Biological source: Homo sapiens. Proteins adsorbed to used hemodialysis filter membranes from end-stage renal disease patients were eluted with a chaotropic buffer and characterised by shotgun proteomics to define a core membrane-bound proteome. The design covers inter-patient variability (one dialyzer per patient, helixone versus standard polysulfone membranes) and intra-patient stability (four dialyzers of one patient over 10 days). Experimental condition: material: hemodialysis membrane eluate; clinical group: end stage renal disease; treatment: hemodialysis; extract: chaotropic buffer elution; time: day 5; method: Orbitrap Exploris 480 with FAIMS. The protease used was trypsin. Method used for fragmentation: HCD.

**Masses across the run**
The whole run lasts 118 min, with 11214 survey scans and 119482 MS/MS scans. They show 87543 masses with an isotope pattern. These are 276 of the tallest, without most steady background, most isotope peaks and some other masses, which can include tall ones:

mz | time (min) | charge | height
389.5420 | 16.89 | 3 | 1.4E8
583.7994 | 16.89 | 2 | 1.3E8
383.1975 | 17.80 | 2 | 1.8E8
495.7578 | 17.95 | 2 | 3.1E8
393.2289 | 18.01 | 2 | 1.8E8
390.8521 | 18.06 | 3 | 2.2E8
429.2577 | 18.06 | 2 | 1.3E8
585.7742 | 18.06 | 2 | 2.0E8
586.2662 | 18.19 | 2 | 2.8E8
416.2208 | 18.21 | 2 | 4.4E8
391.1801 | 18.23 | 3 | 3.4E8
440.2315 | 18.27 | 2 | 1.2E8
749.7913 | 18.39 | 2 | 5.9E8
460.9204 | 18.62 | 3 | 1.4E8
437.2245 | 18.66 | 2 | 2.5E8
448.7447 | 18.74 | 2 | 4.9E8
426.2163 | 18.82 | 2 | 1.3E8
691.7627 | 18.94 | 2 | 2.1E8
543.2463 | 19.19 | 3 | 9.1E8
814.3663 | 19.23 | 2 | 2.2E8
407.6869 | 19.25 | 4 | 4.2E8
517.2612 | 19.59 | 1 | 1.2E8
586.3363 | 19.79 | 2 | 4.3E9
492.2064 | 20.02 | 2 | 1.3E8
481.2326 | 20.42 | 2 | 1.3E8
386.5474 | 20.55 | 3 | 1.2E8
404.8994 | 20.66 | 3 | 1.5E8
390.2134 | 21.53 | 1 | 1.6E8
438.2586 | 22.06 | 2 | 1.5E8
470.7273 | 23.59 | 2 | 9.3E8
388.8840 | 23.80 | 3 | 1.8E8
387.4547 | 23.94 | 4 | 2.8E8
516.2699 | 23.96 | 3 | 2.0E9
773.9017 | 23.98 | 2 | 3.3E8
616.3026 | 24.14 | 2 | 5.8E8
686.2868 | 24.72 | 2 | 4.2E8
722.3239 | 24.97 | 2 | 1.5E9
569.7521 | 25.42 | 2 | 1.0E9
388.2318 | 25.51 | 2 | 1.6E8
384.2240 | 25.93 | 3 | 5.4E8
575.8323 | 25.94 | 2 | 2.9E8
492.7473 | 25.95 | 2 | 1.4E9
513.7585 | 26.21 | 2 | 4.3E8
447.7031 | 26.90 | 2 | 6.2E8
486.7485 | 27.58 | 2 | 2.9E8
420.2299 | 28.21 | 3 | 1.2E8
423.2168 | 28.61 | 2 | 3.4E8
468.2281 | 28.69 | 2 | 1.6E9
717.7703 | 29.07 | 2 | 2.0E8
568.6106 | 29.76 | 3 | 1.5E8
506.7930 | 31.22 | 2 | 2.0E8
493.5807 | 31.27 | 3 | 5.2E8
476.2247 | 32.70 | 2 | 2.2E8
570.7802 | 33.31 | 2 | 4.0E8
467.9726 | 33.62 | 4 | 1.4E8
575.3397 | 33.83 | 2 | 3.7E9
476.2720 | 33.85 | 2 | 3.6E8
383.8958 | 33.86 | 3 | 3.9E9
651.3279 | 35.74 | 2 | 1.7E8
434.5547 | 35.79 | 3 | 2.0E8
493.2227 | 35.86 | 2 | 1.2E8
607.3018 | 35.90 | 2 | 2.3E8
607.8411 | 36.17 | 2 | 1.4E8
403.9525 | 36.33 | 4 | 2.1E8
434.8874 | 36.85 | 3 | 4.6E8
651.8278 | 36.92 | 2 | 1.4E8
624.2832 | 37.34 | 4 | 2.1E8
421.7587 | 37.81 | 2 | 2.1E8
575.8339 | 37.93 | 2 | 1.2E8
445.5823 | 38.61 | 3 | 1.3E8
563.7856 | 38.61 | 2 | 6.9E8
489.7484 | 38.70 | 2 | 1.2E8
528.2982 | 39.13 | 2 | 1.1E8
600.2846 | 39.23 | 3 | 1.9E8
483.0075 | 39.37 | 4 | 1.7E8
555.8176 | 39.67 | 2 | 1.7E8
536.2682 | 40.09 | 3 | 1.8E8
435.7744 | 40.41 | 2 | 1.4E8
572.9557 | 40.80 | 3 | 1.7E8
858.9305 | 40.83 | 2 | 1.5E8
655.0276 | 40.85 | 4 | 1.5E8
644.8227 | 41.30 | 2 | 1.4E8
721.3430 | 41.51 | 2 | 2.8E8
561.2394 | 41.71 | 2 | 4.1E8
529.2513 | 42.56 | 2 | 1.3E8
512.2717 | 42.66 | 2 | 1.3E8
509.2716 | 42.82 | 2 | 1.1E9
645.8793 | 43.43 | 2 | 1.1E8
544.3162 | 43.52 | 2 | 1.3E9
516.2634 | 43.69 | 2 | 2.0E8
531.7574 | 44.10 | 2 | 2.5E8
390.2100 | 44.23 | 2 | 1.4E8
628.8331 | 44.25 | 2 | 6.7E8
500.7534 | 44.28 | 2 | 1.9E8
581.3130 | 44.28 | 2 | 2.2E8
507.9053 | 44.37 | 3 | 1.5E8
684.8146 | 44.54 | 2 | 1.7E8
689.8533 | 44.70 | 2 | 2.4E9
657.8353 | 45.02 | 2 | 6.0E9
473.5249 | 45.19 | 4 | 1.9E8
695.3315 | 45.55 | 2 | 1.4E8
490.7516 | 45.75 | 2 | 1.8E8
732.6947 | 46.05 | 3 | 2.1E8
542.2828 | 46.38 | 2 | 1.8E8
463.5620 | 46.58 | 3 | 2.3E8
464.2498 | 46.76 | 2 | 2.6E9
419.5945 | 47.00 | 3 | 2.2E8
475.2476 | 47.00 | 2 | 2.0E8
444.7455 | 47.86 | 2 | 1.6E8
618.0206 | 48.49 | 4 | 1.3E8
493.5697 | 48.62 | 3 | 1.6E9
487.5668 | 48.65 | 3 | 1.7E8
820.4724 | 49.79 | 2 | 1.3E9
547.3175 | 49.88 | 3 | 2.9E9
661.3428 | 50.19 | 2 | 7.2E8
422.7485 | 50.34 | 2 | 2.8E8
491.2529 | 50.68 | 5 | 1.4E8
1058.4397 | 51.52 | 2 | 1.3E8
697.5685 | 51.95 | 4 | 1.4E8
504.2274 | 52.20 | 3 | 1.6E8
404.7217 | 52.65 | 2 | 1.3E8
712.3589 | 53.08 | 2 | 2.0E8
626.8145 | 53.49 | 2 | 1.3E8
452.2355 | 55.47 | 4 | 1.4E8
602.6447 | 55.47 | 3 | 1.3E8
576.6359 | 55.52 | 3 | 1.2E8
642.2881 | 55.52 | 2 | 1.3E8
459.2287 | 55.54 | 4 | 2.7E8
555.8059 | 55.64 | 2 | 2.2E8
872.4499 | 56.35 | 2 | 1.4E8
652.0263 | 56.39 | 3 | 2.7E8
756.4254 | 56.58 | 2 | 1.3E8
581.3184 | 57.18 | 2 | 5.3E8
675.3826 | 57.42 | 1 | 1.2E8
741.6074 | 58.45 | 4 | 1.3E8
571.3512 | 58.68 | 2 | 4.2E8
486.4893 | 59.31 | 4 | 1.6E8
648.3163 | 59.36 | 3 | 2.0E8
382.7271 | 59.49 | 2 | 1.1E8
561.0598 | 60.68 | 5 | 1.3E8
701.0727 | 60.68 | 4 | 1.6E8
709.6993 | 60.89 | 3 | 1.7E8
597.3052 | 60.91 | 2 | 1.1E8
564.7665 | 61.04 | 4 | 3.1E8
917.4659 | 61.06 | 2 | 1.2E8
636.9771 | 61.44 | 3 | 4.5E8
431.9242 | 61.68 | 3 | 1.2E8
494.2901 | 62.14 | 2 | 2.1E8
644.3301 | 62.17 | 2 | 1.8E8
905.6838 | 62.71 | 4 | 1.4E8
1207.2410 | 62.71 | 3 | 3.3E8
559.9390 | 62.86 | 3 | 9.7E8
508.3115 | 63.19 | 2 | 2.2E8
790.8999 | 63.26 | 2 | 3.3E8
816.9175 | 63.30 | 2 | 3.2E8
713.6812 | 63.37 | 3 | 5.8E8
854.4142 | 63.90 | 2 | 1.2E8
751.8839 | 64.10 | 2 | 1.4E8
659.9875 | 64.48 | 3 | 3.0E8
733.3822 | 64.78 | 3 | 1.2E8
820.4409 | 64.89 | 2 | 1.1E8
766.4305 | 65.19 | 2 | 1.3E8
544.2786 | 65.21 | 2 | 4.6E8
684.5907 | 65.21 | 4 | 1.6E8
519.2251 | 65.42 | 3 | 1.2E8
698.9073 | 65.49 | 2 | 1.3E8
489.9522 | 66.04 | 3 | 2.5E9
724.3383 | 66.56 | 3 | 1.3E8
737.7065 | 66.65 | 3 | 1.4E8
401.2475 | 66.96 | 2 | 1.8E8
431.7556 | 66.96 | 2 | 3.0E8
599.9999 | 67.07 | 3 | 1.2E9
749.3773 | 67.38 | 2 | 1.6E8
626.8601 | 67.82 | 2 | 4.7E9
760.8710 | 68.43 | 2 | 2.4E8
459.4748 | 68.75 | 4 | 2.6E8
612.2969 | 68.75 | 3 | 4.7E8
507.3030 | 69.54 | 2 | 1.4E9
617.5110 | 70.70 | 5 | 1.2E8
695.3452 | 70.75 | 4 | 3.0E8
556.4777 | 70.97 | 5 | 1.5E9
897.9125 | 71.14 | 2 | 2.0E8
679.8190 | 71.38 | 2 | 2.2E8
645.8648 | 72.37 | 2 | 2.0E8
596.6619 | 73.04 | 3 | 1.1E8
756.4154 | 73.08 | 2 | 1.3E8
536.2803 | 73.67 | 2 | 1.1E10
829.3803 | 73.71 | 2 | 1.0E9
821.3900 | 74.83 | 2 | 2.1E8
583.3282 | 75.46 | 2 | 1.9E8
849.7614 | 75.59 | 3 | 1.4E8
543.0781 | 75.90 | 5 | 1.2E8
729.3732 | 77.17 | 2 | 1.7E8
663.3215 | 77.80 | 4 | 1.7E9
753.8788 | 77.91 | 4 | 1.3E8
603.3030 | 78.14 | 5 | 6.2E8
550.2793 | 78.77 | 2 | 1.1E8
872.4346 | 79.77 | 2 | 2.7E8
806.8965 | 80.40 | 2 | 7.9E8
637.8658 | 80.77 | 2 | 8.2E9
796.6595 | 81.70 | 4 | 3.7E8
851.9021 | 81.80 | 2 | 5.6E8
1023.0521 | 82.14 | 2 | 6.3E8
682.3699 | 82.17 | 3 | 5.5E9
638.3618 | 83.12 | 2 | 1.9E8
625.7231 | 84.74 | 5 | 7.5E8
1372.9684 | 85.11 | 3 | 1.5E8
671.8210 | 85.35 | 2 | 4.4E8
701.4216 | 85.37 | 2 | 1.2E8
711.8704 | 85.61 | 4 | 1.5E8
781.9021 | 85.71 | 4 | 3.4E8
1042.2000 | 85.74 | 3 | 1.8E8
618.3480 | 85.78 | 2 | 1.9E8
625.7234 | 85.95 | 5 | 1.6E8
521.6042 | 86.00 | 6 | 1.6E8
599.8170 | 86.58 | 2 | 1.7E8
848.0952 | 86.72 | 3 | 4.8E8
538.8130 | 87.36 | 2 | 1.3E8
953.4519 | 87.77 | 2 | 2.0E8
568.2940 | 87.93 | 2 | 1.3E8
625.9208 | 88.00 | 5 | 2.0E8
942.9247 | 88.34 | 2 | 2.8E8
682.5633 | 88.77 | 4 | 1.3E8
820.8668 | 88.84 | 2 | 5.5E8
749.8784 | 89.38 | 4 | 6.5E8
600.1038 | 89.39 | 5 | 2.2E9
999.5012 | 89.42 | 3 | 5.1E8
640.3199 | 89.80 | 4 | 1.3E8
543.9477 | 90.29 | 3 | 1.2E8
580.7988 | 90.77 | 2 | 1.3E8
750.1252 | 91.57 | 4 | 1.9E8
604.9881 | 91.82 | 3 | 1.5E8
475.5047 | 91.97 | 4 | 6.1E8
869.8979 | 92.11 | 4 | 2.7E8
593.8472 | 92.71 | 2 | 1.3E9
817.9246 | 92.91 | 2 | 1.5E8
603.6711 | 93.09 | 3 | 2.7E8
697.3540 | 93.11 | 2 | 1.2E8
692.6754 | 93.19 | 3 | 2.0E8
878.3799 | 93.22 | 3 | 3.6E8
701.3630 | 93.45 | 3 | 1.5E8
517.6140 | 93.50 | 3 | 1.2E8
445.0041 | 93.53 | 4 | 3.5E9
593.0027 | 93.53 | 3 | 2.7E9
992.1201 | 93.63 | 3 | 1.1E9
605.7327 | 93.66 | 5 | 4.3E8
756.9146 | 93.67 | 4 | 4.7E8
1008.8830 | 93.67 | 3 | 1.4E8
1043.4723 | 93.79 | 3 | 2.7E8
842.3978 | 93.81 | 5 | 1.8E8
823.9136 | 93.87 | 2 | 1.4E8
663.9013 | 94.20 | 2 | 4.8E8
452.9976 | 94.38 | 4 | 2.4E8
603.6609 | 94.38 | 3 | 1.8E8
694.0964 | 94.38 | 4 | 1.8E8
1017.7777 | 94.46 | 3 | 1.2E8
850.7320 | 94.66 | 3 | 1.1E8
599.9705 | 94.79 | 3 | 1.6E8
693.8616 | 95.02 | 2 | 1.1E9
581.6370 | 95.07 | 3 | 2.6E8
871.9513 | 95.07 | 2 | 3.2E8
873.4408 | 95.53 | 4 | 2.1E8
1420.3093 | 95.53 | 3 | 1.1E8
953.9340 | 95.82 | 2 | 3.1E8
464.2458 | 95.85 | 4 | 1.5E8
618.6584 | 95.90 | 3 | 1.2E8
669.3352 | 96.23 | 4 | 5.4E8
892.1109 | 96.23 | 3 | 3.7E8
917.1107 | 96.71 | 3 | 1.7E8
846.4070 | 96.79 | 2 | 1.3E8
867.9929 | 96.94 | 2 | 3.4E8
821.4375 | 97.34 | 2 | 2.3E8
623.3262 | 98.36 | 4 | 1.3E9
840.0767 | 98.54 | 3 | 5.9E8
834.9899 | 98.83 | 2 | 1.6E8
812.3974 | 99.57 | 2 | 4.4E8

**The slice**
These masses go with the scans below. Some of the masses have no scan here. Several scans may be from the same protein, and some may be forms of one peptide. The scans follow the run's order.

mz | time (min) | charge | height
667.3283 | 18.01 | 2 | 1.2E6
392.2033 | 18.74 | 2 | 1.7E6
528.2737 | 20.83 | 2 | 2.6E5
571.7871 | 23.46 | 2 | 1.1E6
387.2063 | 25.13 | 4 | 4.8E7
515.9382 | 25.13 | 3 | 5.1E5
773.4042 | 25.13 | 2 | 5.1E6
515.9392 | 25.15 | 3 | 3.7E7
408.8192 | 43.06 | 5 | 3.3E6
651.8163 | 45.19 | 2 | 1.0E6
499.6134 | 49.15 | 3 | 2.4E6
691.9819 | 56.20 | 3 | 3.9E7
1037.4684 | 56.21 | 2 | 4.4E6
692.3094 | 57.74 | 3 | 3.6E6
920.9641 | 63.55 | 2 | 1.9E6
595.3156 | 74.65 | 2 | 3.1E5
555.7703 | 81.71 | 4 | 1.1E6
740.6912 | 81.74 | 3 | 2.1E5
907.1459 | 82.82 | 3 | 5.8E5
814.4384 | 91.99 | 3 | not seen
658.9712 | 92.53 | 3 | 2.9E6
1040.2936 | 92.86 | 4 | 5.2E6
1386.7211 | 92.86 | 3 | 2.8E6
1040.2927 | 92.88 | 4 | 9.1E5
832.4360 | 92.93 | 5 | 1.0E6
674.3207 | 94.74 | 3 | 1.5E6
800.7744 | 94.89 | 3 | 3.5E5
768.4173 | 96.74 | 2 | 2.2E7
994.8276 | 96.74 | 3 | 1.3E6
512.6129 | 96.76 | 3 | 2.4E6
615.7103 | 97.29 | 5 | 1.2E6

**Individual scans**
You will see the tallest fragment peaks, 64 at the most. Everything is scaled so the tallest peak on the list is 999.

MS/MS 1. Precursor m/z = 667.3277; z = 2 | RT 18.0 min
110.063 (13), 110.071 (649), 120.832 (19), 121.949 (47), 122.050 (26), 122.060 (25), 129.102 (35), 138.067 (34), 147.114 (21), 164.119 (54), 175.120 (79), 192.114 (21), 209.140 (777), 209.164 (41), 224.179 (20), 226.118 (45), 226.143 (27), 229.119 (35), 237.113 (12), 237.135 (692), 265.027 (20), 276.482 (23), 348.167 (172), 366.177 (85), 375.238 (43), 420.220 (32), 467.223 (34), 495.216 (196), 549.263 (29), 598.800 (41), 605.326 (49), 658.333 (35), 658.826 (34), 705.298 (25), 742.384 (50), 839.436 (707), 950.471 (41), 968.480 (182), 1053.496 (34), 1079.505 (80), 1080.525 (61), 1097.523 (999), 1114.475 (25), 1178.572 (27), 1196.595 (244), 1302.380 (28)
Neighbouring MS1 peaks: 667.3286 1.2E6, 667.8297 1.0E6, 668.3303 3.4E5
Peptide matches:
1) HVEEPHTETVR, probability 99%
From: Alpha-2-macroglobulin (A2M, P01023)
Assignments: 1097.523 [y9], 209.140 [a2], 839.436 [y7], 237.135 [b2], 110.071 [imm(H)], 1196.595 [y10], 495.216 [b4], 968.480 [y8], 348.167 [b3-H2O], 366.177 [b3], 1079.505 [y9-H2O], 175.120 [y1], 742.384 [y6], 605.326 [y5], 375.238 [y3], 950.471 [y8-H2O], 598.800 [y10^2], 229.119 [int. VE], 467.223 [a4], 420.220 [y7^2], 549.263 [y9^2], 1178.572 [y10-H2O]

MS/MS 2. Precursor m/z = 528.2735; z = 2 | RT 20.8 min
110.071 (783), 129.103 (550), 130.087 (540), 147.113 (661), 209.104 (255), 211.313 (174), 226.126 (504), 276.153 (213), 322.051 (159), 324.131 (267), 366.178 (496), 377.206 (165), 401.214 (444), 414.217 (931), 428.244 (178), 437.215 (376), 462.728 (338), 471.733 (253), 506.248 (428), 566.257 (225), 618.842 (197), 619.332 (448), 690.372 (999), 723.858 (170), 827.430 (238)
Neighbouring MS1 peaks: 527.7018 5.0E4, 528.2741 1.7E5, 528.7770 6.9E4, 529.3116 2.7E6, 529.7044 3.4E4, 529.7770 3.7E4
Peptide matches:
1) IDHAIETEK, probability 99%
From: Spectrin beta chain, erythrocytic (SPTB, P11277)
Assignments: 690.372 [y6], 414.217 [y7^2], 110.071 [imm(H)], 147.113 [y1], 129.103 [y1-H2O], 130.087 [y1-NH3], 366.178 [b3], 619.332 [y5], 506.248 [y4], 437.215 [b4], 462.728 [y8-H2O^2], 324.131 [int. DHA], 209.104 [int. HA], 471.733 [y8^2], 827.430 [y7], 276.153 [y2], 377.206 [y3]

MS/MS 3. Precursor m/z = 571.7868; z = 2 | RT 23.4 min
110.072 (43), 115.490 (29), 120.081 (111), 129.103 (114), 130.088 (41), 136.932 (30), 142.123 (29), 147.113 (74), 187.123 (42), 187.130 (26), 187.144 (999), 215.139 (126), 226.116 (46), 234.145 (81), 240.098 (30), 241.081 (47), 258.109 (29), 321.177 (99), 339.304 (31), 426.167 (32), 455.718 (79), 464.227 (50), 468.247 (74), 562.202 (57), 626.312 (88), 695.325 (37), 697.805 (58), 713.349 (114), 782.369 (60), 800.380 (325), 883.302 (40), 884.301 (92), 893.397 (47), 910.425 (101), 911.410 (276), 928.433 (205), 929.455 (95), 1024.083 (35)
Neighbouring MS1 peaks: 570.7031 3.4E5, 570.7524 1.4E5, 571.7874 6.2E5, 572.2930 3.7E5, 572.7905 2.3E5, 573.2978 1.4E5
Peptide matches:
1) TIQSSGTFSSK, probability 99%
From: Alpha-2-macroglobulin (A2M, P01023)
Assignments: 187.144 [a2], 800.380 [y8], 911.410 [y9-NH3], 928.433 [y9], 215.139 [b2], 129.103 [y1-H2O], 713.349 [y7], 120.081 [imm(F)], 910.425 [y9-H2O], 321.177 [y3], 626.312 [y6], 234.145 [y2], 455.718 [y9-H2O^2], 147.113 [y1], 468.247 [y4], 782.369 [y8-H2O], 130.088 [y1-NH3]

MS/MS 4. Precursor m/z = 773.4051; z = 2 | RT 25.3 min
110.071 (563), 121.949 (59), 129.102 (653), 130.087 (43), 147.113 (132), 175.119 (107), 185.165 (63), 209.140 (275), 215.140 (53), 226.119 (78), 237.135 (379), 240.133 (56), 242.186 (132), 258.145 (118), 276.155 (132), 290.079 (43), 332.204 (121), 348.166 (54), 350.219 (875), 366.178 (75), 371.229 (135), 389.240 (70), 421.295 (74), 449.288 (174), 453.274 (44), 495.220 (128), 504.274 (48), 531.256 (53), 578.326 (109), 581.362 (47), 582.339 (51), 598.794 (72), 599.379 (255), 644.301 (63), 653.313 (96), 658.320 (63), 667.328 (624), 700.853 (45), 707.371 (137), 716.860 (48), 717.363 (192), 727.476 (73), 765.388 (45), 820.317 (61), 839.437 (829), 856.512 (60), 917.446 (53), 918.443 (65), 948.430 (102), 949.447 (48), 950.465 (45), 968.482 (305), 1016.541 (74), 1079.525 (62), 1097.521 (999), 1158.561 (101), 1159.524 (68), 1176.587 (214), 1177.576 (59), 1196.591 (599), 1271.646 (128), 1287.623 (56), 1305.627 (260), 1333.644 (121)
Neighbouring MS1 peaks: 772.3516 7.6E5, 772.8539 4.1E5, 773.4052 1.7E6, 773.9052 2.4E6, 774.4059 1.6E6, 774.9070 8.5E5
Compared with scan 1, the neutral mass is about 212.15 Da heavier. The peaks in common include that scan's y1, y7, y8, y9, y10 and y10^2. Shifted by that mass: scan 1's b2 to 449.288 (b4 here), b3 to 578.326 (b5 here), b4 to 707.371 (b6 here).
Peptide matches:
1) LVHVEEPHTETVR, probability 99%
From: Alpha-2-macroglobulin (A2M, P01023)
Assignments: 1097.521 [y9], 350.219 [b3], 839.437 [y7], 667.328 [y11^2], 1196.591 [y10], 110.071 [imm(H)], 237.135 [int. VH], 968.482 [y8], 209.140 [int. VH-CO], 449.288 [b4], 707.371 [b6], 495.220 [int. HVEE], 332.204 [b3-H2O], 1333.644 [y11], 578.326 [b5], 175.119 [y1], 366.178 [int. HVE], 421.295 [a4], 598.794 [y10^2], 185.165 [a2], 658.320 [y11-H2O^2], 1079.525 [y9-H2O], 348.166 [int. HVE-H2O], 716.860 [y12^2], 504.274 [y4], 950.465 [y8-H2O]

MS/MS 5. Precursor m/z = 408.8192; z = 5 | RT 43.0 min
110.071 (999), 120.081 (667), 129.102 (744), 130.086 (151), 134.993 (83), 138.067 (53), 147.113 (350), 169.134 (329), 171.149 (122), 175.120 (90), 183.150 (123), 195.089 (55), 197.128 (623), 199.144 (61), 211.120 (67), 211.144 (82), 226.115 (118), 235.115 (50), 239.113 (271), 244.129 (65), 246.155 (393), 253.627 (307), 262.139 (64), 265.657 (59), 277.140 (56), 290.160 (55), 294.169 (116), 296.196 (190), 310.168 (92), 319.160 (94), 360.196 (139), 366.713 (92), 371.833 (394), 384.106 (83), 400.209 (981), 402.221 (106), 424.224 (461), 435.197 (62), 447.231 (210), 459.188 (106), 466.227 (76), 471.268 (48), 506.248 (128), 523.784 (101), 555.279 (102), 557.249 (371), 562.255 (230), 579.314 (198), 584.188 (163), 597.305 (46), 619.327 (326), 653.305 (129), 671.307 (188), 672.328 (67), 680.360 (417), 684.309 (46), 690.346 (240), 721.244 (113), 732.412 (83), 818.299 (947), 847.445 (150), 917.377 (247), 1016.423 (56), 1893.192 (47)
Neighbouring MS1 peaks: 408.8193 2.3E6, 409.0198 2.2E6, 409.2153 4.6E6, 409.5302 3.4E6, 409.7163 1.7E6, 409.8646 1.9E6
Peptide matches:
1) HRPDLIDFDKLKDSNAR, probability 99%
From: Spectrin beta chain, erythrocytic (SPTB, P11277)
Assignments: 110.071 [imm(H)], 120.081 [imm(F)], 424.224 [b7^2], 246.155 [y2], 619.327 [b5], 253.627 [b4^2], 690.346 [y6], 562.255 [y5], 447.231 [y4], 847.445 [b7], 360.196 [y3], 506.248 [b4], 294.169 [b2], 402.221 [y7^2], 555.279 [b9^2], 523.784 [y9^2], 310.168 [b5^2], 366.713 [b6^2], 175.120 [y1], 732.412 [b6], 277.140 [b2-NH3]

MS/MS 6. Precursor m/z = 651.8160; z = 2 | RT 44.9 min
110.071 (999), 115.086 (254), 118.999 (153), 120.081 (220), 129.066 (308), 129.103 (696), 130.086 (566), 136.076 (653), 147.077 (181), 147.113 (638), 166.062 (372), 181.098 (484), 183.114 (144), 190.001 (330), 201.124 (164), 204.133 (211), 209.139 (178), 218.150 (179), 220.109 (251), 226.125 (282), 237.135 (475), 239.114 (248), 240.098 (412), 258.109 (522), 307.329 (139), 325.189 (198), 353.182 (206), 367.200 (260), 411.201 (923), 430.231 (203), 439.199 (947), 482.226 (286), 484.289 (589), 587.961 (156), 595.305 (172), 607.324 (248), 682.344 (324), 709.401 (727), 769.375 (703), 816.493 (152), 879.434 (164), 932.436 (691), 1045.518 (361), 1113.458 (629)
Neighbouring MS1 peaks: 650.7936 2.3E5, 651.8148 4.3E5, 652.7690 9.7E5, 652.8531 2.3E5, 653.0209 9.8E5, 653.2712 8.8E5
Peptide matches:
1) EQIYSSLDYGK, probability 99%
From: Spectrin beta chain, erythrocytic (SPTB, P11277)
Assignments: 769.375 [y7], 129.103 [y1-H2O], 932.436 [y8], 136.076 [imm(Y)], 147.113 [y1], 130.086 [y1-NH3], 258.109 [b2], 240.098 [b2-H2O], 1045.518 [y9], 682.344 [y6], 482.226 [y4], 367.200 [y3], 204.133 [y2], 353.182 [b3-H2O], 595.305 [y5]

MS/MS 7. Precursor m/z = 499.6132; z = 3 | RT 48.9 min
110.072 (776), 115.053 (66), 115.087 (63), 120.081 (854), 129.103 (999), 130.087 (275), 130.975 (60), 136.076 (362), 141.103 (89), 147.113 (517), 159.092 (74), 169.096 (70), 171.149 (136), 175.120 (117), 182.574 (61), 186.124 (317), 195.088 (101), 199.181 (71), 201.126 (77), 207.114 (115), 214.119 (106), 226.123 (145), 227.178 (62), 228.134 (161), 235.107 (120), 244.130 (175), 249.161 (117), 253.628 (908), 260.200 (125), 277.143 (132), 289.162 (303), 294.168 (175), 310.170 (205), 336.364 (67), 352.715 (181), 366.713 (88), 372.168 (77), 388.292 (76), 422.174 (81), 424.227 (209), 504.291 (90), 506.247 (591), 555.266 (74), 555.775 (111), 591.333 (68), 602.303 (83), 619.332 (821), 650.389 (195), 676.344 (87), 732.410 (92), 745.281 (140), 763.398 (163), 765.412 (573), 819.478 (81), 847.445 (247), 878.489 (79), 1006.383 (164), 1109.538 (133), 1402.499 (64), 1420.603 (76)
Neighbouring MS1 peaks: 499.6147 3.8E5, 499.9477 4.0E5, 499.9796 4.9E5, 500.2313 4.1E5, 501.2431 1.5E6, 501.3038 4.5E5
Relative to scan 5, this peptide measures about 543.24 Da lighter. Recurring here: that scan's b4, b4^2, b5, b5^2, b6, b6^2, b7 and b7^2.
Peptide matches:
1) HRPDLIDFDKLK, probability 99%
From: Spectrin beta chain, erythrocytic (SPTB, P11277) (or a close relative)
Assignments: 129.103 [y1-H2O], 253.628 [b4^2], 120.081 [imm(F)], 619.332 [b5], 110.072 [imm(H)], 506.247 [b4], 765.412 [y6], 147.113 [y1], 130.087 [y1-NH3], 847.445 [b7], 424.227 [b7^2], 310.170 [b5^2], 650.389 [y5], 294.168 [b2], 244.130 [int. DK], 1109.538 [b9], 277.143 [b2-NH3], 260.200 [y2], 732.410 [b6], 366.713 [b6^2], 602.303 [b5-NH3], 388.292 [y3], 199.181 [int. LI-CO], 227.178 [int. LI]

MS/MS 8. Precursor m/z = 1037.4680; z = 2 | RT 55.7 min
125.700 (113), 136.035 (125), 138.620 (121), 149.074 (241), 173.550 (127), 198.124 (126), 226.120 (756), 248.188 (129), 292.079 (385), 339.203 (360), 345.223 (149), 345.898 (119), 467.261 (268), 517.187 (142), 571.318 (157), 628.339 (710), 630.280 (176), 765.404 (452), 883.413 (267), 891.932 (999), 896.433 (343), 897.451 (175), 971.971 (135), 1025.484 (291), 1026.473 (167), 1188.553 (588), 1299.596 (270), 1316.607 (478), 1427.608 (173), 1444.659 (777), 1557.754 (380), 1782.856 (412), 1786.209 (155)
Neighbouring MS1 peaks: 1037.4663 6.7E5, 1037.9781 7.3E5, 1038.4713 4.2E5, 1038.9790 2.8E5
Peptide matches:
1) MC[Carbamidomethyl]PQLQQYEMHGPEGLR, probability 99%
From: Alpha-2-macroglobulin (A2M, P01023)
Assignments: 891.932 [y15^2], 1444.659 [y12], 226.120 [int. PQ], 628.339 [y6], 1188.553 [y10], 1316.607 [y11], 765.404 [y7], 1782.856 [y15], 292.079 [b2], 1557.754 [y13], 339.203 [int. PQL], 896.433 [y8], 1025.484 [y9], 1299.596 [y11-NH3], 467.261 [int. PQLQ], 883.413 [y15-NH3^2], 630.280 [b5], 571.318 [y5], 345.223 [y3], 517.187 [b4], 198.124 [int. PQ-CO]

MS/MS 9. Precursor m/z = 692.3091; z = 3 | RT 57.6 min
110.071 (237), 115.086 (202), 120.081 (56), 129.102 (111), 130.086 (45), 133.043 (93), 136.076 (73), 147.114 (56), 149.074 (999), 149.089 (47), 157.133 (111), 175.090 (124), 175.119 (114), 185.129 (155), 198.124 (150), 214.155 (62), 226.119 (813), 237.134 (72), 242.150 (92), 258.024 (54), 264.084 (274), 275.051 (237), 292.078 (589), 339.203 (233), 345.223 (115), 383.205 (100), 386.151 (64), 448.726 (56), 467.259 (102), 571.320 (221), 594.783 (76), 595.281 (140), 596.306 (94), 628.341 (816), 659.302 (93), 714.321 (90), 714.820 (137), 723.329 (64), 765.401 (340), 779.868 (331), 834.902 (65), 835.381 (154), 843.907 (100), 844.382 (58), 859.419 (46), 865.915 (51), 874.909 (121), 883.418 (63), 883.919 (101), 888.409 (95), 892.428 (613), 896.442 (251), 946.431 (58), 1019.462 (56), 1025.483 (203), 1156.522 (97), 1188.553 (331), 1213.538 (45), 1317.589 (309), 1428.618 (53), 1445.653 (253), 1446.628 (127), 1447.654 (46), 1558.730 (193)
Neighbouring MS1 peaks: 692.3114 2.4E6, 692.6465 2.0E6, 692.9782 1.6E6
Relative to scan 8, the neutral mass is about 0.98 Da heavier. Shared peaks include scan 8's b2, y3, y5, y6, y7, y8, y9 and y10. Moved by the same mass, divided by the ion's charge: scan 8's y11 to 1317.589, y12 to 1445.653, y13 to 1558.730, y15^2 to 892.428.
Peptide matches:
1) MC[Carbamidomethyl]PQLQQ[Deamidated]YEMHGPEGLR, probability 99%
From: Alpha-2-macroglobulin (A2M, P01023)
Assignments: 628.341 [y6], 226.119 [int. PQ], 892.428 [y15^2], 292.078 [b2], 765.401 [y7], 1188.553 [y10], 779.868 [y13^2], 1317.589 [y11], 264.084 [a2], 1445.653 [y12], 896.442 [y8], 110.071 [imm(H)], 339.203 [int. PQL], 571.320 [y5], 1025.483 [y9], 1558.730 [y13], 835.381 [y14-NH3^2], 198.124 [int. PQ-CO], 714.820 [y12-NH3^2], 345.223 [y3], 175.119 [y1], 467.259 [int. PQLQ], 883.919 [y15-NH3^2], 843.907 [y14^2], 383.205 [y7^2], 596.306 [int. PQLQQ[Deamidated]], 133.043 [imm(C(cam))], 659.302 [y11^2], 242.150 [int. QL], 714.321 [y12-H2O^2], 594.783 [y10^2], 136.076 [imm(Y)], 834.902 [y14-H2O^2], 386.151 [int. C[Carbamidomethyl]PQ], 723.329 [y12^2], 883.418 [y15-H2O^2], 214.155 [int. QL-CO], 448.726 [y8^2], 1428.618 [y12-NH3]

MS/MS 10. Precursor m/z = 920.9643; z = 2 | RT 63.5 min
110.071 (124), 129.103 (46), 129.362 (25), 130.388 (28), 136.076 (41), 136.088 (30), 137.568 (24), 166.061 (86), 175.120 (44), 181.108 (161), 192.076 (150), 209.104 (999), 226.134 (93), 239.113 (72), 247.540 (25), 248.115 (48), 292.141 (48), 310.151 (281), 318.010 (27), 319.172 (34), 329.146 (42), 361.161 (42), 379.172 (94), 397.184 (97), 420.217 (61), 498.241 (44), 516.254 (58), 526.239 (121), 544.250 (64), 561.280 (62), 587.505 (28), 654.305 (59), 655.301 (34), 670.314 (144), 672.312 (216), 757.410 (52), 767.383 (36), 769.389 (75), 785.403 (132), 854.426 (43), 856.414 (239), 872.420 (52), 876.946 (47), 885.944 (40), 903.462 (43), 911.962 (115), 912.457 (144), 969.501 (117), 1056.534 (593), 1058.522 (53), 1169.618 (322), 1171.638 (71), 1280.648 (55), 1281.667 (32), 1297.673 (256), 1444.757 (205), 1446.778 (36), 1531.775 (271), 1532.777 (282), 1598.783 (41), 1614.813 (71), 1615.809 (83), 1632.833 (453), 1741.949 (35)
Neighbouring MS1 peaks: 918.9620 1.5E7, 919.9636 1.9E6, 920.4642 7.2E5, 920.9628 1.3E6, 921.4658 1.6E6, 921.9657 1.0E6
Peptide matches:
1) AHTSFQISLSVSYTGSR, probability 99%
From: Alpha-2-macroglobulin (A2M, P01023)
Assignments: 209.104 [b2], 1056.534 [y10], 1632.833 [y15], 1169.618 [y11], 1532.777 [y14+i], 310.151 [b3], 1531.775 [y14], 1297.673 [y12], 856.414 [y8], 672.312 [b6], 1444.757 [y13], 181.108 [a2], 912.457 [parent-NH3^2], 670.314 [y6], 785.403 [b7], 110.071 [imm(H)], 526.239 [b5-H2O], 969.501 [y9], 911.962 [parent-H2O^2], 397.184 [b4], 379.172 [b4-H2O], 1615.809 [y15-NH3], 769.389 [y7], 239.113 [int. HT], 1614.813 [y15-H2O], 544.250 [b5], 420.217 [y4], 654.305 [b6-H2O], 516.254 [a5], 1280.648 [y12-NH3], 872.420 [b8], 292.141 [b3-H2O], 876.946 [y16-NH3^2], 175.120 [y1], 854.426 [b8-H2O], 136.076 [imm(Y)], 767.383 [b7-H2O], 319.172 [y3]

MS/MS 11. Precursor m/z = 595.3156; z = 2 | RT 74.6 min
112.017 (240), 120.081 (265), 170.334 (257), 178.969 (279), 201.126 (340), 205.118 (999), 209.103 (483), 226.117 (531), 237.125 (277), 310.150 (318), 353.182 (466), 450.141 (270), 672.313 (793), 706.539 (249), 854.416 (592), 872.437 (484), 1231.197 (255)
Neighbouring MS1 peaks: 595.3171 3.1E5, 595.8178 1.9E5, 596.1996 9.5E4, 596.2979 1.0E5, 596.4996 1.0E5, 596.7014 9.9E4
Compared with scan 10, the neutral mass is about 651.30 Da lighter. Shared peaks include that scan's b2, b3, b6 and b8. Shifted by that mass: scan 10's y8 to 205.118 (y2 here).
Peptide matches:
1) AHTSFQISLSV, probability 99%
From: Alpha-2-macroglobulin (A2M, P01023)
Assignments: 205.118 [y2], 672.313 [b6], 854.416 [b8-H2O], 872.437 [b8], 209.103 [b2], 310.150 [b3], 120.081 [imm(F)]

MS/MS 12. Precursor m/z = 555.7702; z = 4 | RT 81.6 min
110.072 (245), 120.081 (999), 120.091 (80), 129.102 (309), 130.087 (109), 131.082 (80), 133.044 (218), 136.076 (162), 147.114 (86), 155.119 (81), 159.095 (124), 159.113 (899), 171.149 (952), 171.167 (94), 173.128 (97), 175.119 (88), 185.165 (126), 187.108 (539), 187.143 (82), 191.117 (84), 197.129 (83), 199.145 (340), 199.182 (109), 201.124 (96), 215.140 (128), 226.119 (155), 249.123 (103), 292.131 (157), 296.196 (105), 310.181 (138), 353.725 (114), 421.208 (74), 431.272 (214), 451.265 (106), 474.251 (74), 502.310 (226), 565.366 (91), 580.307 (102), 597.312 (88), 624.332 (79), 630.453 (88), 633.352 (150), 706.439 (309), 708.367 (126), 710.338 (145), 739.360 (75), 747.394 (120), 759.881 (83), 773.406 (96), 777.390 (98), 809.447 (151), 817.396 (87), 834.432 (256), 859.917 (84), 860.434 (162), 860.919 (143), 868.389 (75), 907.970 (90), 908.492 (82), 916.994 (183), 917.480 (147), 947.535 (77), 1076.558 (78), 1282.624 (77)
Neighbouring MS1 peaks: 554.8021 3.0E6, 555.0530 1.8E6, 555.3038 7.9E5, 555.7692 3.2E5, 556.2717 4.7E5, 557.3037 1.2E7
Peptide matches:
1) ISHLEQC[Carbamidomethyl]FEELSNMAAGRK, probability 99%
From: Spectrin beta chain, erythrocytic (SPTB, P11277)
Assignments: 120.081 [imm(F)], 129.102 [y1-H2O], 834.432 [y8], 110.072 [imm(H)], 502.310 [y5], 133.044 [imm(C(cam))], 431.272 [y4], 633.352 [y6], 708.367 [b6], 747.394 [y7], 130.087 [y1-NH3], 451.265 [b4], 580.307 [b5], 173.128 [a2], 201.124 [b2], 817.396 [y8-NH3], 147.114 [y1], 1076.558 [y10], 868.389 [b7], 474.251 [y9^2]

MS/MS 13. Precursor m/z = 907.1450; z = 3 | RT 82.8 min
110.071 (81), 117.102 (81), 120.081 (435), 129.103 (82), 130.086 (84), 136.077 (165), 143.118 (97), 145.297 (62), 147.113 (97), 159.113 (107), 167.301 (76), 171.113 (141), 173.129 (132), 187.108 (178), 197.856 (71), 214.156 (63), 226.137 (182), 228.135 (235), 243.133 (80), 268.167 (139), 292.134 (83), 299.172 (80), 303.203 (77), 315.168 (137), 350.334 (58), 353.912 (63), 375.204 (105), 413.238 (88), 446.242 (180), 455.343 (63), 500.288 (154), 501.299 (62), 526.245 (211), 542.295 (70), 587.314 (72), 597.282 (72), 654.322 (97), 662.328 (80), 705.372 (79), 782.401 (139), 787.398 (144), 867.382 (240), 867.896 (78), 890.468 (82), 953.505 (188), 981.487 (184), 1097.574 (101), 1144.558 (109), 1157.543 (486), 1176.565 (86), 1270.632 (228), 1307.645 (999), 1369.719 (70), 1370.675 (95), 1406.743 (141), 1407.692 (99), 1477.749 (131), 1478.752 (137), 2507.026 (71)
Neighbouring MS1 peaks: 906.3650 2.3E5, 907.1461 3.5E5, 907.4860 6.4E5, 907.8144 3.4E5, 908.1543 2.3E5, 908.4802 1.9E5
Peptide matches:
1) VSVQLEASPAFLAVPVEKEQAPHC[Carbamidomethyl]I, probability 90%
From: Alpha-2-macroglobulin (A2M, P01023)
Assignments: 1307.645 [y11], 120.081 [imm(F)], 526.245 [y4], 953.505 [y17^2], 187.108 [b2], 500.288 [int. PAFLA], 268.167 [b3-H2O], 1478.752 [y13+i], 315.168 [int. SVQ], 1477.749 [y13], 159.113 [a2], 654.322 [y11^2], 292.134 [y2], 110.071 [imm(H)], 597.282 [y5]

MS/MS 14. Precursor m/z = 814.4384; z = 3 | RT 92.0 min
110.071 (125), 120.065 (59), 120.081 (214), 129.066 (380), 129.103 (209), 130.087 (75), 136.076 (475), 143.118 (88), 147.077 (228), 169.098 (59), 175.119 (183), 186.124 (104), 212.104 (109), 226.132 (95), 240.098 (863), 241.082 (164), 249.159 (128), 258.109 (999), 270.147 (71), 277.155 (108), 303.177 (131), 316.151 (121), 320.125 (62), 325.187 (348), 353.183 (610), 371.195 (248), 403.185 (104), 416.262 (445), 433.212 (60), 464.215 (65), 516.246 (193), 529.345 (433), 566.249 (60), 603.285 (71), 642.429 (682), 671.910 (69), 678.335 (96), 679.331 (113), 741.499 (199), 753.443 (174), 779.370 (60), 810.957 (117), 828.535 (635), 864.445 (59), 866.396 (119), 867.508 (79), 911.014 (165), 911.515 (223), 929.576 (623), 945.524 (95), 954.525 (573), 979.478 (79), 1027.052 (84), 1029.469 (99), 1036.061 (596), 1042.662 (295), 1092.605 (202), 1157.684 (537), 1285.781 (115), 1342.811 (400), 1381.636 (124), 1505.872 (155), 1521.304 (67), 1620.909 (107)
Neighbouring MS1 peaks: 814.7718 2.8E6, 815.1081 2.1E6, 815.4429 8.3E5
Relative to scan 6, this peptide measures about 1138.68 Da heavier. The peaks in common include that scan's b2. Shifted by that mass: that scan's y1 to 1285.781 (y11 here), y2 to 1342.811 (y12 here), y3 to 1505.872 (y13 here), y4 to 1620.909 (y14 here).
Peptide matches:
1) EQIYSSLDYGKDLTSVLILQR, probability 99%
From: Spectrin beta chain, erythrocytic (SPTB, P11277)
Assignments: 258.109 [b2], 240.098 [b2-H2O], 642.429 [y5], 828.535 [y7], 929.576 [y8], 353.183 [b3-H2O], 1036.061 [y18^2], 954.525 [y17^2], 1157.684 [y10], 136.076 [imm(Y)], 416.262 [y3], 529.345 [y4], 1342.811 [y12], 1042.662 [y9], 371.195 [b3], 911.515 [y16^2+i], 1092.605 [y19^2], 741.499 [y6], 516.246 [b4-H2O], 175.119 [y1], 753.443 [y13^2], 911.014 [y16^2], 241.082 [b2-NH3], 1505.872 [y13], 303.177 [y2], 249.159 [int. IY-CO], 1381.636 [b12-H2O], 316.151 [int. SLD], 810.957 [y14^2], 1285.781 [y11], 277.155 [int. IY], 1620.909 [y14], 403.185 [int. SSLD], 186.124 [int. GK], 945.524 [y17-H2O^2], 1027.052 [y18-H2O^2], 867.508 [y15^2], 603.285 [b5-H2O], 671.910 [y12^2], 464.215 [int. DYGK]

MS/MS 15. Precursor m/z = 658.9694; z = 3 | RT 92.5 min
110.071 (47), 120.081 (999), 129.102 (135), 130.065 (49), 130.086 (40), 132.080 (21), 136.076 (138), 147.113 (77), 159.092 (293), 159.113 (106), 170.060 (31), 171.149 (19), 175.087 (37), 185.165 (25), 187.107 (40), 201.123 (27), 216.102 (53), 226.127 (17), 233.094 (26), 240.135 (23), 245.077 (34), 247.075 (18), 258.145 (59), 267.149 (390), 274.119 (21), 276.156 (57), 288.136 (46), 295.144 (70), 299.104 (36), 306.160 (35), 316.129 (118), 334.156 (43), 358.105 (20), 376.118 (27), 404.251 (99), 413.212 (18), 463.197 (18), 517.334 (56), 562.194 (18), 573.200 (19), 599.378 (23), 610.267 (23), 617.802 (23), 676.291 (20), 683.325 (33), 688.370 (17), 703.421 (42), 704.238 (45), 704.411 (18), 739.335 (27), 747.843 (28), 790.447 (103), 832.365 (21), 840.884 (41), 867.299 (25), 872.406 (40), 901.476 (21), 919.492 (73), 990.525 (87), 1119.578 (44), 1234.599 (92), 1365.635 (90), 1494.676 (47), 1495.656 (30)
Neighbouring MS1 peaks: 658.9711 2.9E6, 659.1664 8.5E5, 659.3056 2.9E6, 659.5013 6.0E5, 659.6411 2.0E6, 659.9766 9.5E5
Peptide matches:
1) FFWEMDEAESWIKEK, probability 99%
From: Spectrin beta chain, erythrocytic (SPTB, P11277)
Assignments: 120.081 [imm(F)], 267.149 [a2], 159.092 [imm(W)], 129.102 [y1-H2O], 316.129 [int. WE], 790.447 [y6], 404.251 [y3], 1234.599 [y10], 1365.635 [y11], 990.525 [y8], 147.113 [y1], 919.492 [y7], 295.144 [b2], 258.145 [y2-H2O], 276.156 [y2], 517.334 [y4], 1494.676 [y12], 288.136 [int. WE-CO], 1119.578 [y9], 334.156 [int. FW], 703.421 [y5], 840.884 [y13^2], 130.086 [y1-NH3], 306.160 [int. FW-CO], 245.077 [int. DE], 683.325 [y11^2], 747.843 [y12^2], 739.335 [y12-NH3^2], 376.118 [int. EMD], 617.802 [y10^2], 610.267 [b4], 901.476 [y7-H2O], 274.119 [int. SW], 832.365 [y13-NH3^2], 358.105 [int. EMD-H2O], 562.194 [int. WEMD], 247.075 [int. MD], 463.197 [int. FWE]

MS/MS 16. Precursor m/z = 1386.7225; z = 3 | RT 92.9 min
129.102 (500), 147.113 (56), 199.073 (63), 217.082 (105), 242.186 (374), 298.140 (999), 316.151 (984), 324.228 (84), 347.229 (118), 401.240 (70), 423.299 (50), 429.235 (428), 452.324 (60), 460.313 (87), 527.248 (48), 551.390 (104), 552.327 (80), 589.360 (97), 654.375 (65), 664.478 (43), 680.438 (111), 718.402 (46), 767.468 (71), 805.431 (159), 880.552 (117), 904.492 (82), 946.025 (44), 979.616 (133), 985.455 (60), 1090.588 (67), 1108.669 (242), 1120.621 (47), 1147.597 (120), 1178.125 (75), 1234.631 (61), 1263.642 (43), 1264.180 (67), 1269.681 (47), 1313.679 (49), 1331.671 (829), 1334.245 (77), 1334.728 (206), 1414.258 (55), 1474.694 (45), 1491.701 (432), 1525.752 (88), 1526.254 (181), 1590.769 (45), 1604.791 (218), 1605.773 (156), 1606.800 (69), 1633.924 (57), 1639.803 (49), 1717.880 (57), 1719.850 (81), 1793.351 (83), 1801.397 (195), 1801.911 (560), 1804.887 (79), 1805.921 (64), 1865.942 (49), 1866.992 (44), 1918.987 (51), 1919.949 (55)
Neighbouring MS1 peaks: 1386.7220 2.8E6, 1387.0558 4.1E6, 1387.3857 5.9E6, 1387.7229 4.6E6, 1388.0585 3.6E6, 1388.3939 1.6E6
Peptide matches:
1) DTVIKPLLVEPEGLEKETTFNSLLC[Carbamidomethyl]PSGGEVSEELSLK, probability 99%
From: Alpha-2-macroglobulin (A2M, P01023)
Assignments: 298.140 [b3-H2O], 316.151 [b3], 1331.671 [y13], 1801.911 [y33^2+i], 129.102 [y1-H2O], 1491.701 [y14], 429.235 [b4], 242.186 [y2-H2O], 1108.669 [b10], 1604.791 [y15], 1801.397 [y33^2], 1526.254 [y28^2+i], 805.431 [y7], 979.616 [b9], 1147.597 [y11], 347.229 [y3], 880.552 [b8], 217.082 [b2], 589.360 [y5], 1525.752 [y28^2], 460.313 [y4], 324.228 [int. PLL], 904.492 [y8], 1804.887 [y17], 1334.245 [b24^2], 767.468 [b7], 401.240 [a4], 654.375 [b6], 199.073 [b2-H2O], 1234.631 [y12], 452.324 [int. IKPL], 1717.880 [y16], 1633.924 [b15], 147.113 [y1], 1414.258 [b25^2], 423.299 [int. PLLV], 1639.803 [y30^2], 1313.679 [y13-H2O], 527.248 [int. PSGGEV], 1120.621 [b20^2], 718.402 [y6], 1474.694 [y14-NH3], 946.025 [b17^2]

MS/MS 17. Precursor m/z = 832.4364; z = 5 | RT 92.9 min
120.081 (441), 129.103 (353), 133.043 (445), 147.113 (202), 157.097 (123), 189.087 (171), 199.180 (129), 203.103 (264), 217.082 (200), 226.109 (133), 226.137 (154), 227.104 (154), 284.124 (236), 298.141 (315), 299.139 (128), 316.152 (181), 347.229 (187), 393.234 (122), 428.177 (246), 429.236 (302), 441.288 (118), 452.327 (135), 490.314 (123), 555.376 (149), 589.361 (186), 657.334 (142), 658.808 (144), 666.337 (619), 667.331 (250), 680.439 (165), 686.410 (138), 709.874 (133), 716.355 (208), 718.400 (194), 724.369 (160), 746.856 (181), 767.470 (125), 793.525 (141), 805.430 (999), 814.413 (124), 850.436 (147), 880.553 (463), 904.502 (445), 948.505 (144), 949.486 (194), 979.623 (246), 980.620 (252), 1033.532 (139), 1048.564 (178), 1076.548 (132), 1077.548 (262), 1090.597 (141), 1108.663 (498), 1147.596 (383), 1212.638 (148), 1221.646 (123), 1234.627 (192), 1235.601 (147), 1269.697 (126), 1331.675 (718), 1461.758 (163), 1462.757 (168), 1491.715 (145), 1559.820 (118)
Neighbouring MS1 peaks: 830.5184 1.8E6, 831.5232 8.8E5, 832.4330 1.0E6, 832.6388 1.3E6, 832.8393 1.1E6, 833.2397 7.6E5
Same neutral mass as scan 16, at another charge and at about the same time. Recurring here: scan 16's y5, y6, y7, y8, y11, y12, y13 and y14.
Peptide matches:
1) DTVIKPLLVEPEGLEKETTFNSLLC[Carbamidomethyl]PSGGEVSEELSLK, probability 90%
From: Alpha-2-macroglobulin (A2M, P01023)
Assignments: 805.430 [y7], 1331.675 [y13], 666.337 [y13^2], 1108.663 [b10], 880.553 [b8], 133.043 [imm(C(cam))], 904.502 [y8], 120.081 [imm(F)], 1147.596 [y11], 129.103 [y1-H2O], 298.141 [b3-H2O], 429.236 [b4], 203.103 [int. TT], 980.620 [b9+i], 979.623 [b9], 428.177 [int. PSGGE], 284.124 [int. PEG], 147.113 [y1], 217.082 [b2], 718.400 [y6], 1234.627 [y12], 347.229 [y3], 589.361 [y5], 316.152 [b3], 189.087 [a2], 1462.757 [b26^2], 227.104 [int. EP], 1212.638 [b22-NH3^2], 850.436 [y16-H2O^2], 1491.715 [y14], 657.334 [y13-H2O^2], 1033.532 [y9], 452.327 [int. IKPL], 767.470 [b7], 490.314 [b9^2]

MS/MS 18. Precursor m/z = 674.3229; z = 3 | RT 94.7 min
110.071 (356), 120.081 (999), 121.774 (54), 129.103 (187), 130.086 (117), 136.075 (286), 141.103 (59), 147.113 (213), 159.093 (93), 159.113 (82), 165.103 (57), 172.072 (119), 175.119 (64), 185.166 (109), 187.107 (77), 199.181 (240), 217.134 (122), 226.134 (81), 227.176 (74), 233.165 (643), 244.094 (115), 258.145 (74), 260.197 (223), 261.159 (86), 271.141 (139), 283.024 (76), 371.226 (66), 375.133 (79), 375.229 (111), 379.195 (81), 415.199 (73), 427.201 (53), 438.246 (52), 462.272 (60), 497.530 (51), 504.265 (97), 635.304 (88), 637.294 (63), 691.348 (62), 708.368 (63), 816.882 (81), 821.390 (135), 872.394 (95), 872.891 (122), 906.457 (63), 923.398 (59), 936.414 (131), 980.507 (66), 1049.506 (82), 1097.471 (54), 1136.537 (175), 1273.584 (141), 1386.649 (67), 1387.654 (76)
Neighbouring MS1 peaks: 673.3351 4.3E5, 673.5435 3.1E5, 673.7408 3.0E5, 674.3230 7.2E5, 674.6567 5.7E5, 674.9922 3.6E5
Peptide matches:
1) LFQDMLHSIDWMDEIK, probability 99%
From: Spectrin beta chain, erythrocytic (SPTB, P11277)
Assignments: 120.081 [imm(F)], 233.165 [a2], 110.071 [imm(H)], 260.197 [y2], 147.113 [y1], 129.103 [y1-H2O], 1136.537 [y9], 1273.584 [y10], 821.390 [y6], 936.414 [y7], 872.891 [b14-H2O^2+i], 130.086 [y1-NH3], 244.094 [int. QD], 504.265 [y4], 872.394 [b14-H2O^2], 159.093 [imm(W)], 635.304 [y5], 261.159 [b2], 1049.506 [y8], 816.882 [y13^2], 375.133 [int. QDM], 1387.654 [b11+i], 415.199 [int. IDW], 1386.649 [b11], 371.226 [y3-H2O], 637.294 [y10^2]

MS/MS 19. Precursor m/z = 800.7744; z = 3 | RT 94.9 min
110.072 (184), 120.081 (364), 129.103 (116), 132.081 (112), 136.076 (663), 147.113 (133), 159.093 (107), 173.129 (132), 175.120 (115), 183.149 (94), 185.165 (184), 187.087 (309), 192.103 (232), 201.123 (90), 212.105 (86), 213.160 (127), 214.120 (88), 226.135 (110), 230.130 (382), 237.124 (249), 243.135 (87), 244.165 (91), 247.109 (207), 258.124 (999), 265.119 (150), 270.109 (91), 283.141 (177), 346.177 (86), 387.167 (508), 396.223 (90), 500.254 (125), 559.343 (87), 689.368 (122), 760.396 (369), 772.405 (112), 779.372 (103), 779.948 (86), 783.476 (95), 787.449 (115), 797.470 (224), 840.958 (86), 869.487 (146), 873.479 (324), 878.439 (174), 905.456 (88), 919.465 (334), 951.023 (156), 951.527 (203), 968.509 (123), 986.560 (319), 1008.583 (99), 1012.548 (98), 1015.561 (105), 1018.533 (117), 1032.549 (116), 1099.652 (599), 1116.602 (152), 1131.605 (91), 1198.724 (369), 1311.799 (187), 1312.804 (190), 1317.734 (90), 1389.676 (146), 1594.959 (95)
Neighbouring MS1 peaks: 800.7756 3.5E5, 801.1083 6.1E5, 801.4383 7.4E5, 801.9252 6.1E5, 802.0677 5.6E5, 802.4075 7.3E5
Peptide matches:
1) AWELYGSPNALVLLIAQEKER, probability 99%
From: Glutathione synthetase (GSS, P48637)
Assignments: 258.124 [b2], 136.076 [imm(Y)], 1099.652 [y9], 387.167 [b3], 230.130 [a2], 1198.724 [y10], 760.396 [y6], 873.479 [y7], 986.560 [y8], 797.470 [y14^2], 951.527 [y17^2+i], 1312.804 [y11+i], 1311.799 [y11], 185.165 [int. LV-CO], 283.141 [int. PNA], 951.023 [y17^2], 869.487 [y16^2], 213.160 [int. LV], 500.254 [b4], 689.368 [y5], 175.120 [y1], 159.093 [imm(W)], 396.223 [int. PNAL], 243.135 [int. EL], 212.105 [int. PN]

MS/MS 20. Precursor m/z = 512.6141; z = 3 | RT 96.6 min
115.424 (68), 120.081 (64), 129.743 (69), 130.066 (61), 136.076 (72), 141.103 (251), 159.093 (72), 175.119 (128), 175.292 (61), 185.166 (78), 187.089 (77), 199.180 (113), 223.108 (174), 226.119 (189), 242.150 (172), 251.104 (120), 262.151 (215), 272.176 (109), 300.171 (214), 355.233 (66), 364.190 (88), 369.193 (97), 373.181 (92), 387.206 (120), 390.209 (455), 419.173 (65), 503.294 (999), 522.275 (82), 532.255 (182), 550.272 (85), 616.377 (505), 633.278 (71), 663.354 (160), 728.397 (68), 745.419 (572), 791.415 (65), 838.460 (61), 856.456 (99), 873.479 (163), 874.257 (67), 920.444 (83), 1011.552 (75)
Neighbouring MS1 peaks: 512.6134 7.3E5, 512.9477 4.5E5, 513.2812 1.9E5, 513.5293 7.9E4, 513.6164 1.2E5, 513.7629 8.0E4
Peptide matches:
1) LWSYLQELLQSR, probability 99%
From: Spectrin beta chain, erythrocytic (SPTB, P11277)
Assignments: 503.294 [y4], 745.419 [y6], 616.377 [y5], 390.209 [y3], 262.151 [y2], 300.171 [b2], 532.255 [b4-H2O], 223.108 [int. SY-CO], 242.150 [int. LQ], 873.479 [y7], 663.354 [b5], 175.119 [y1], 387.206 [b3], 251.104 [int. SY], 272.176 [a2], 856.456 [y7-NH3], 369.193 [b3-H2O], 373.181 [y3-NH3], 550.272 [b4], 920.444 [b7], 522.275 [a4], 159.093 [imm(W)], 136.076 [imm(Y)], 728.397 [y6-NH3], 355.233 [int. LLQ], 791.415 [b6]

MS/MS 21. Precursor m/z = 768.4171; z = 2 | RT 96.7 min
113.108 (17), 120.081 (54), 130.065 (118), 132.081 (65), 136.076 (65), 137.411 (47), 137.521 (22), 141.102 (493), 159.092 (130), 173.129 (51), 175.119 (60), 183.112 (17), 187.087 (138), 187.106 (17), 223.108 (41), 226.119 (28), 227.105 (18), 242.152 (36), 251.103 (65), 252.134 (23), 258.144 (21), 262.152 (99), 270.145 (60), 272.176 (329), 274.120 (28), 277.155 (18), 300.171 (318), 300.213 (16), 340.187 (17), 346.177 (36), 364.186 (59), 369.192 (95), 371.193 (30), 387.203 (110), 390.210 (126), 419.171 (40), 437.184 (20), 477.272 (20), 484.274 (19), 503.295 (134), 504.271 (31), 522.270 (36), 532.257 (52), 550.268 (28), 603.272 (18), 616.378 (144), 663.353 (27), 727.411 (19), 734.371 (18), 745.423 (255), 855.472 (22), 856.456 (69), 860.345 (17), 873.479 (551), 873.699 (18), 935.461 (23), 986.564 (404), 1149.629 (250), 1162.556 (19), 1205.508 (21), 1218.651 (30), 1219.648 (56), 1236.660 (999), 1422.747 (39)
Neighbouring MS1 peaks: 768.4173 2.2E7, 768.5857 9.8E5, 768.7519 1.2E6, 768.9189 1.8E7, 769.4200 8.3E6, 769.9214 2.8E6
The same neutral mass as scan 20, at another charge and at about the same time. Shared peaks include scan 20's b5, y1, y2, y3, y4, y5, y6 and y7.
Peptide matches:
1) LWSYLQELLQSR, probability 99%
From: Spectrin beta chain, erythrocytic (SPTB, P11277)
Assignments: 1236.660 [y10], 873.479 [y7], 986.564 [y8], 272.176 [a2], 300.171 [b2], 745.423 [y6], 1149.629 [y9], 616.378 [y5], 503.295 [y4], 159.092 [imm(W)], 390.210 [y3], 387.203 [b3], 262.152 [y2], 369.192 [b3-H2O], 856.456 [y7-NH3], 251.103 [int. SY], 136.076 [imm(Y)], 175.119 [y1], 364.186 [int. SYL], 532.257 [b4-H2O], 223.108 [int. SY-CO], 419.171 [int. WSY-H2O], 1422.747 [y11], 242.152 [int. LQ], 522.270 [a4], 346.177 [int. SYL-H2O], 1218.651 [y10-H2O], 371.193 [int. LQE], 274.120 [int. WS], 550.268 [b4], 663.353 [b5], 855.472 [y7-H2O], 437.184 [int. WSY], 484.274 [int. LQEL], 727.411 [y6-H2O], 277.155 [int. YL]

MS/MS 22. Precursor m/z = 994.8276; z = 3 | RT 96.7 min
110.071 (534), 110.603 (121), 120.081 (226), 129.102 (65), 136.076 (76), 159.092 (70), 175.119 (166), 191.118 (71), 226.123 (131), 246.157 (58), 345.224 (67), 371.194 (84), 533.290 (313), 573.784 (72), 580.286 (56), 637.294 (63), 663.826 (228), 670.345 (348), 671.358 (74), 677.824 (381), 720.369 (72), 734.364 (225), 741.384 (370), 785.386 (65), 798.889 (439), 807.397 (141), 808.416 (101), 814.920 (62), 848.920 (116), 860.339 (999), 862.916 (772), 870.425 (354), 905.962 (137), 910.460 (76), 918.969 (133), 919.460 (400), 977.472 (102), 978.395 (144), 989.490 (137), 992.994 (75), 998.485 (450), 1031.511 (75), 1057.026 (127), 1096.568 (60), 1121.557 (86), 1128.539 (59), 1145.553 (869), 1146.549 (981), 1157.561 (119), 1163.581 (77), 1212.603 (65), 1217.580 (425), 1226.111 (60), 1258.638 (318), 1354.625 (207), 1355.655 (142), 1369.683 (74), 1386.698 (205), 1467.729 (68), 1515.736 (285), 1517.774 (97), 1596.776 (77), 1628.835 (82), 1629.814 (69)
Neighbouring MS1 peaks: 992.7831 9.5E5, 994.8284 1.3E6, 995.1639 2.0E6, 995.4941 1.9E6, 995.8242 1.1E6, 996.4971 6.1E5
Peptide matches:
1) AFEDELRGLDAHLEQIFQEAHGMVAR, probability 99%
From: Spectrin beta chain, erythrocytic (SPTB, P11277)
Assignments: 1146.549 [b10], 1145.553 [y10], 862.916 [b15^2], 110.071 [imm(H)], 998.485 [y9], 798.889 [b14^2], 1217.580 [b11], 919.460 [b16^2], 677.824 [b12^2], 741.384 [y7], 870.425 [y8], 670.345 [y6], 1258.638 [y11], 533.290 [y5], 1515.736 [y13], 120.081 [imm(F)], 734.364 [b13^2], 1354.625 [b12], 1386.698 [y12], 175.119 [y1], 918.969 [y16^2], 1057.026 [b18^2], 1121.557 [b19^2], 371.194 [y7^2], 1628.835 [y14], 1596.776 [b14], 910.460 [b16-H2O^2], 1031.511 [b9], 992.994 [b17^2], 1369.683 [y12-NH3], 573.784 [b10^2], 191.118 [a2], 1467.729 [b13], 345.224 [y3], 814.920 [y14^2], 1128.539 [b10-H2O], 246.157 [y2]

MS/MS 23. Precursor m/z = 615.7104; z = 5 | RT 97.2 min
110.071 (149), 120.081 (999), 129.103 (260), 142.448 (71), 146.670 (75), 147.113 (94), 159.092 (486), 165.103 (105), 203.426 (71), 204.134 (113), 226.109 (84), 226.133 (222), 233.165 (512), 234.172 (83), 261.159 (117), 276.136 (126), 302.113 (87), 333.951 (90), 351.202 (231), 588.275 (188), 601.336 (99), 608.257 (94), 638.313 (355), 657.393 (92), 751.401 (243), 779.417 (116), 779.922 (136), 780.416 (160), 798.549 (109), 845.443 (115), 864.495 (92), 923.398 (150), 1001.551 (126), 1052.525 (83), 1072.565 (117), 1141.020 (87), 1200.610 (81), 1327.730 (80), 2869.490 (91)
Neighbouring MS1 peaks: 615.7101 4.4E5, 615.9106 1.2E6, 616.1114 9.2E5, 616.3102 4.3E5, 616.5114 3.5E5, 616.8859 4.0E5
Peptide matches:
1) LFQDMLHSIDWMDEIKAHLLSAEFGK, probability 90%
From: Spectrin beta chain, erythrocytic (SPTB, P11277)
Assignments: 120.081 [imm(F)], 233.165 [a2], 159.092 [imm(W)], 638.313 [y6], 129.103 [y1-H2O], 751.401 [y7], 351.202 [y3], 110.071 [imm(H)], 779.922 [y14^2+i], 276.136 [int. FQ], 1001.551 [y9], 1072.565 [y10], 261.159 [b2], 779.417 [y14^2], 204.134 [y2], 147.113 [y1], 864.495 [y8], 657.393 [y12^2], 302.113 [int. DW]

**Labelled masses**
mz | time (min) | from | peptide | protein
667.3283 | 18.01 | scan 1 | HVEEPHTETVR | A2M
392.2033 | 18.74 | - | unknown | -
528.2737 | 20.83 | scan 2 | IDHAIETEK | SPTB
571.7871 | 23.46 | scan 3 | TIQSSGTFSSK | A2M
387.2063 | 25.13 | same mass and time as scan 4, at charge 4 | LVHVEEPHTETVR | A2M
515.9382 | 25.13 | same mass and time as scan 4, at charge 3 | LVHVEEPHTETVR | A2M
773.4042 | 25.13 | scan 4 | LVHVEEPHTETVR | A2M
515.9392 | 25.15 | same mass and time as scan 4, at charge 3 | LVHVEEPHTETVR | A2M
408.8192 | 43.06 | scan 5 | HRPDLIDFDKLKDSNAR | SPTB
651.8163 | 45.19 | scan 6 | EQIYSSLDYGK | SPTB
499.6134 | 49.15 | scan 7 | HRPDLIDFDKLK | SPTB (or a close relative)
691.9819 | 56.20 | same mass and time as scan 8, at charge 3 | MC[Carbamidomethyl]PQLQQYEMHGPEGLR | A2M
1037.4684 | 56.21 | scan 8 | MC[Carbamidomethyl]PQLQQYEMHGPEGLR | A2M
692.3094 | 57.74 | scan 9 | MC[Carbamidomethyl]PQLQQ[Deamidated]YEMHGPEGLR | A2M
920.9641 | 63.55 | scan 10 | AHTSFQISLSVSYTGSR | A2M
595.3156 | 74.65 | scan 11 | AHTSFQISLSV | A2M
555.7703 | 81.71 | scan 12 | ISHLEQC[Carbamidomethyl]FEELSNMAAGRK | SPTB
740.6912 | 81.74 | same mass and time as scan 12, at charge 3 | ISHLEQC[Carbamidomethyl]FEELSNMAAGRK | SPTB
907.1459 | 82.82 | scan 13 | VSVQLEASPAFLAVPVEKEQAPHC[Carbamidomethyl]I | A2M
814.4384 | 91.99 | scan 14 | EQIYSSLDYGKDLTSVLILQR | SPTB
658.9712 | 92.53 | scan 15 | FFWEMDEAESWIKEK | SPTB
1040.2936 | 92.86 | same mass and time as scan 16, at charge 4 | DTVIKPLLVEPEGLEKETTFNSLLC[Carbamidomethyl]PSGGEVSEELSLK | A2M
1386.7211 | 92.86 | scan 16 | DTVIKPLLVEPEGLEKETTFNSLLC[Carbamidomethyl]PSGGEVSEELSLK | A2M
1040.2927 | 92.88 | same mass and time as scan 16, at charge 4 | DTVIKPLLVEPEGLEKETTFNSLLC[Carbamidomethyl]PSGGEVSEELSLK | A2M
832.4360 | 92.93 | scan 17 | DTVIKPLLVEPEGLEKETTFNSLLC[Carbamidomethyl]PSGGEVSEELSLK | A2M
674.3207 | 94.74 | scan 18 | LFQDMLHSIDWMDEIK | SPTB
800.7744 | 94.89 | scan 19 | AWELYGSPNALVLLIAQEKER | GSS
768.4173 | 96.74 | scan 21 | LWSYLQELLQSR | SPTB
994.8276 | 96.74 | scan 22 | AFEDELRGLDAHLEQIFQEAHGMVAR | SPTB
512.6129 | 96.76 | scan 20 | LWSYLQELLQSR | SPTB
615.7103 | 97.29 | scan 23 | LFQDMLHSIDWMDEIKAHLLSAEFGK | SPTB

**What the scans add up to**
- Scans 1, 3, 4, 8, 9, 10, 11, 13, 16 and 17: 8 peptides of Alpha-2-macroglobulin (A2M, P01023). These scans cover residues 688-704, 720-732, 824-848, 897-934, 1279-1289 and 1357-1373 of its 1474 residues.
- Scans 2, 5, 6, 7, 12, 14, 15, 18, 20, 21, 22 and 23: 11 peptides of Spectrin beta chain, erythrocytic (SPTB, P11277). These scans cover residues 215-231, 294-302, 509-520, 533-558, 612-630, 642-677 and 681-706 of its 2137 residues. 1 of the peptides could also come from a close relative.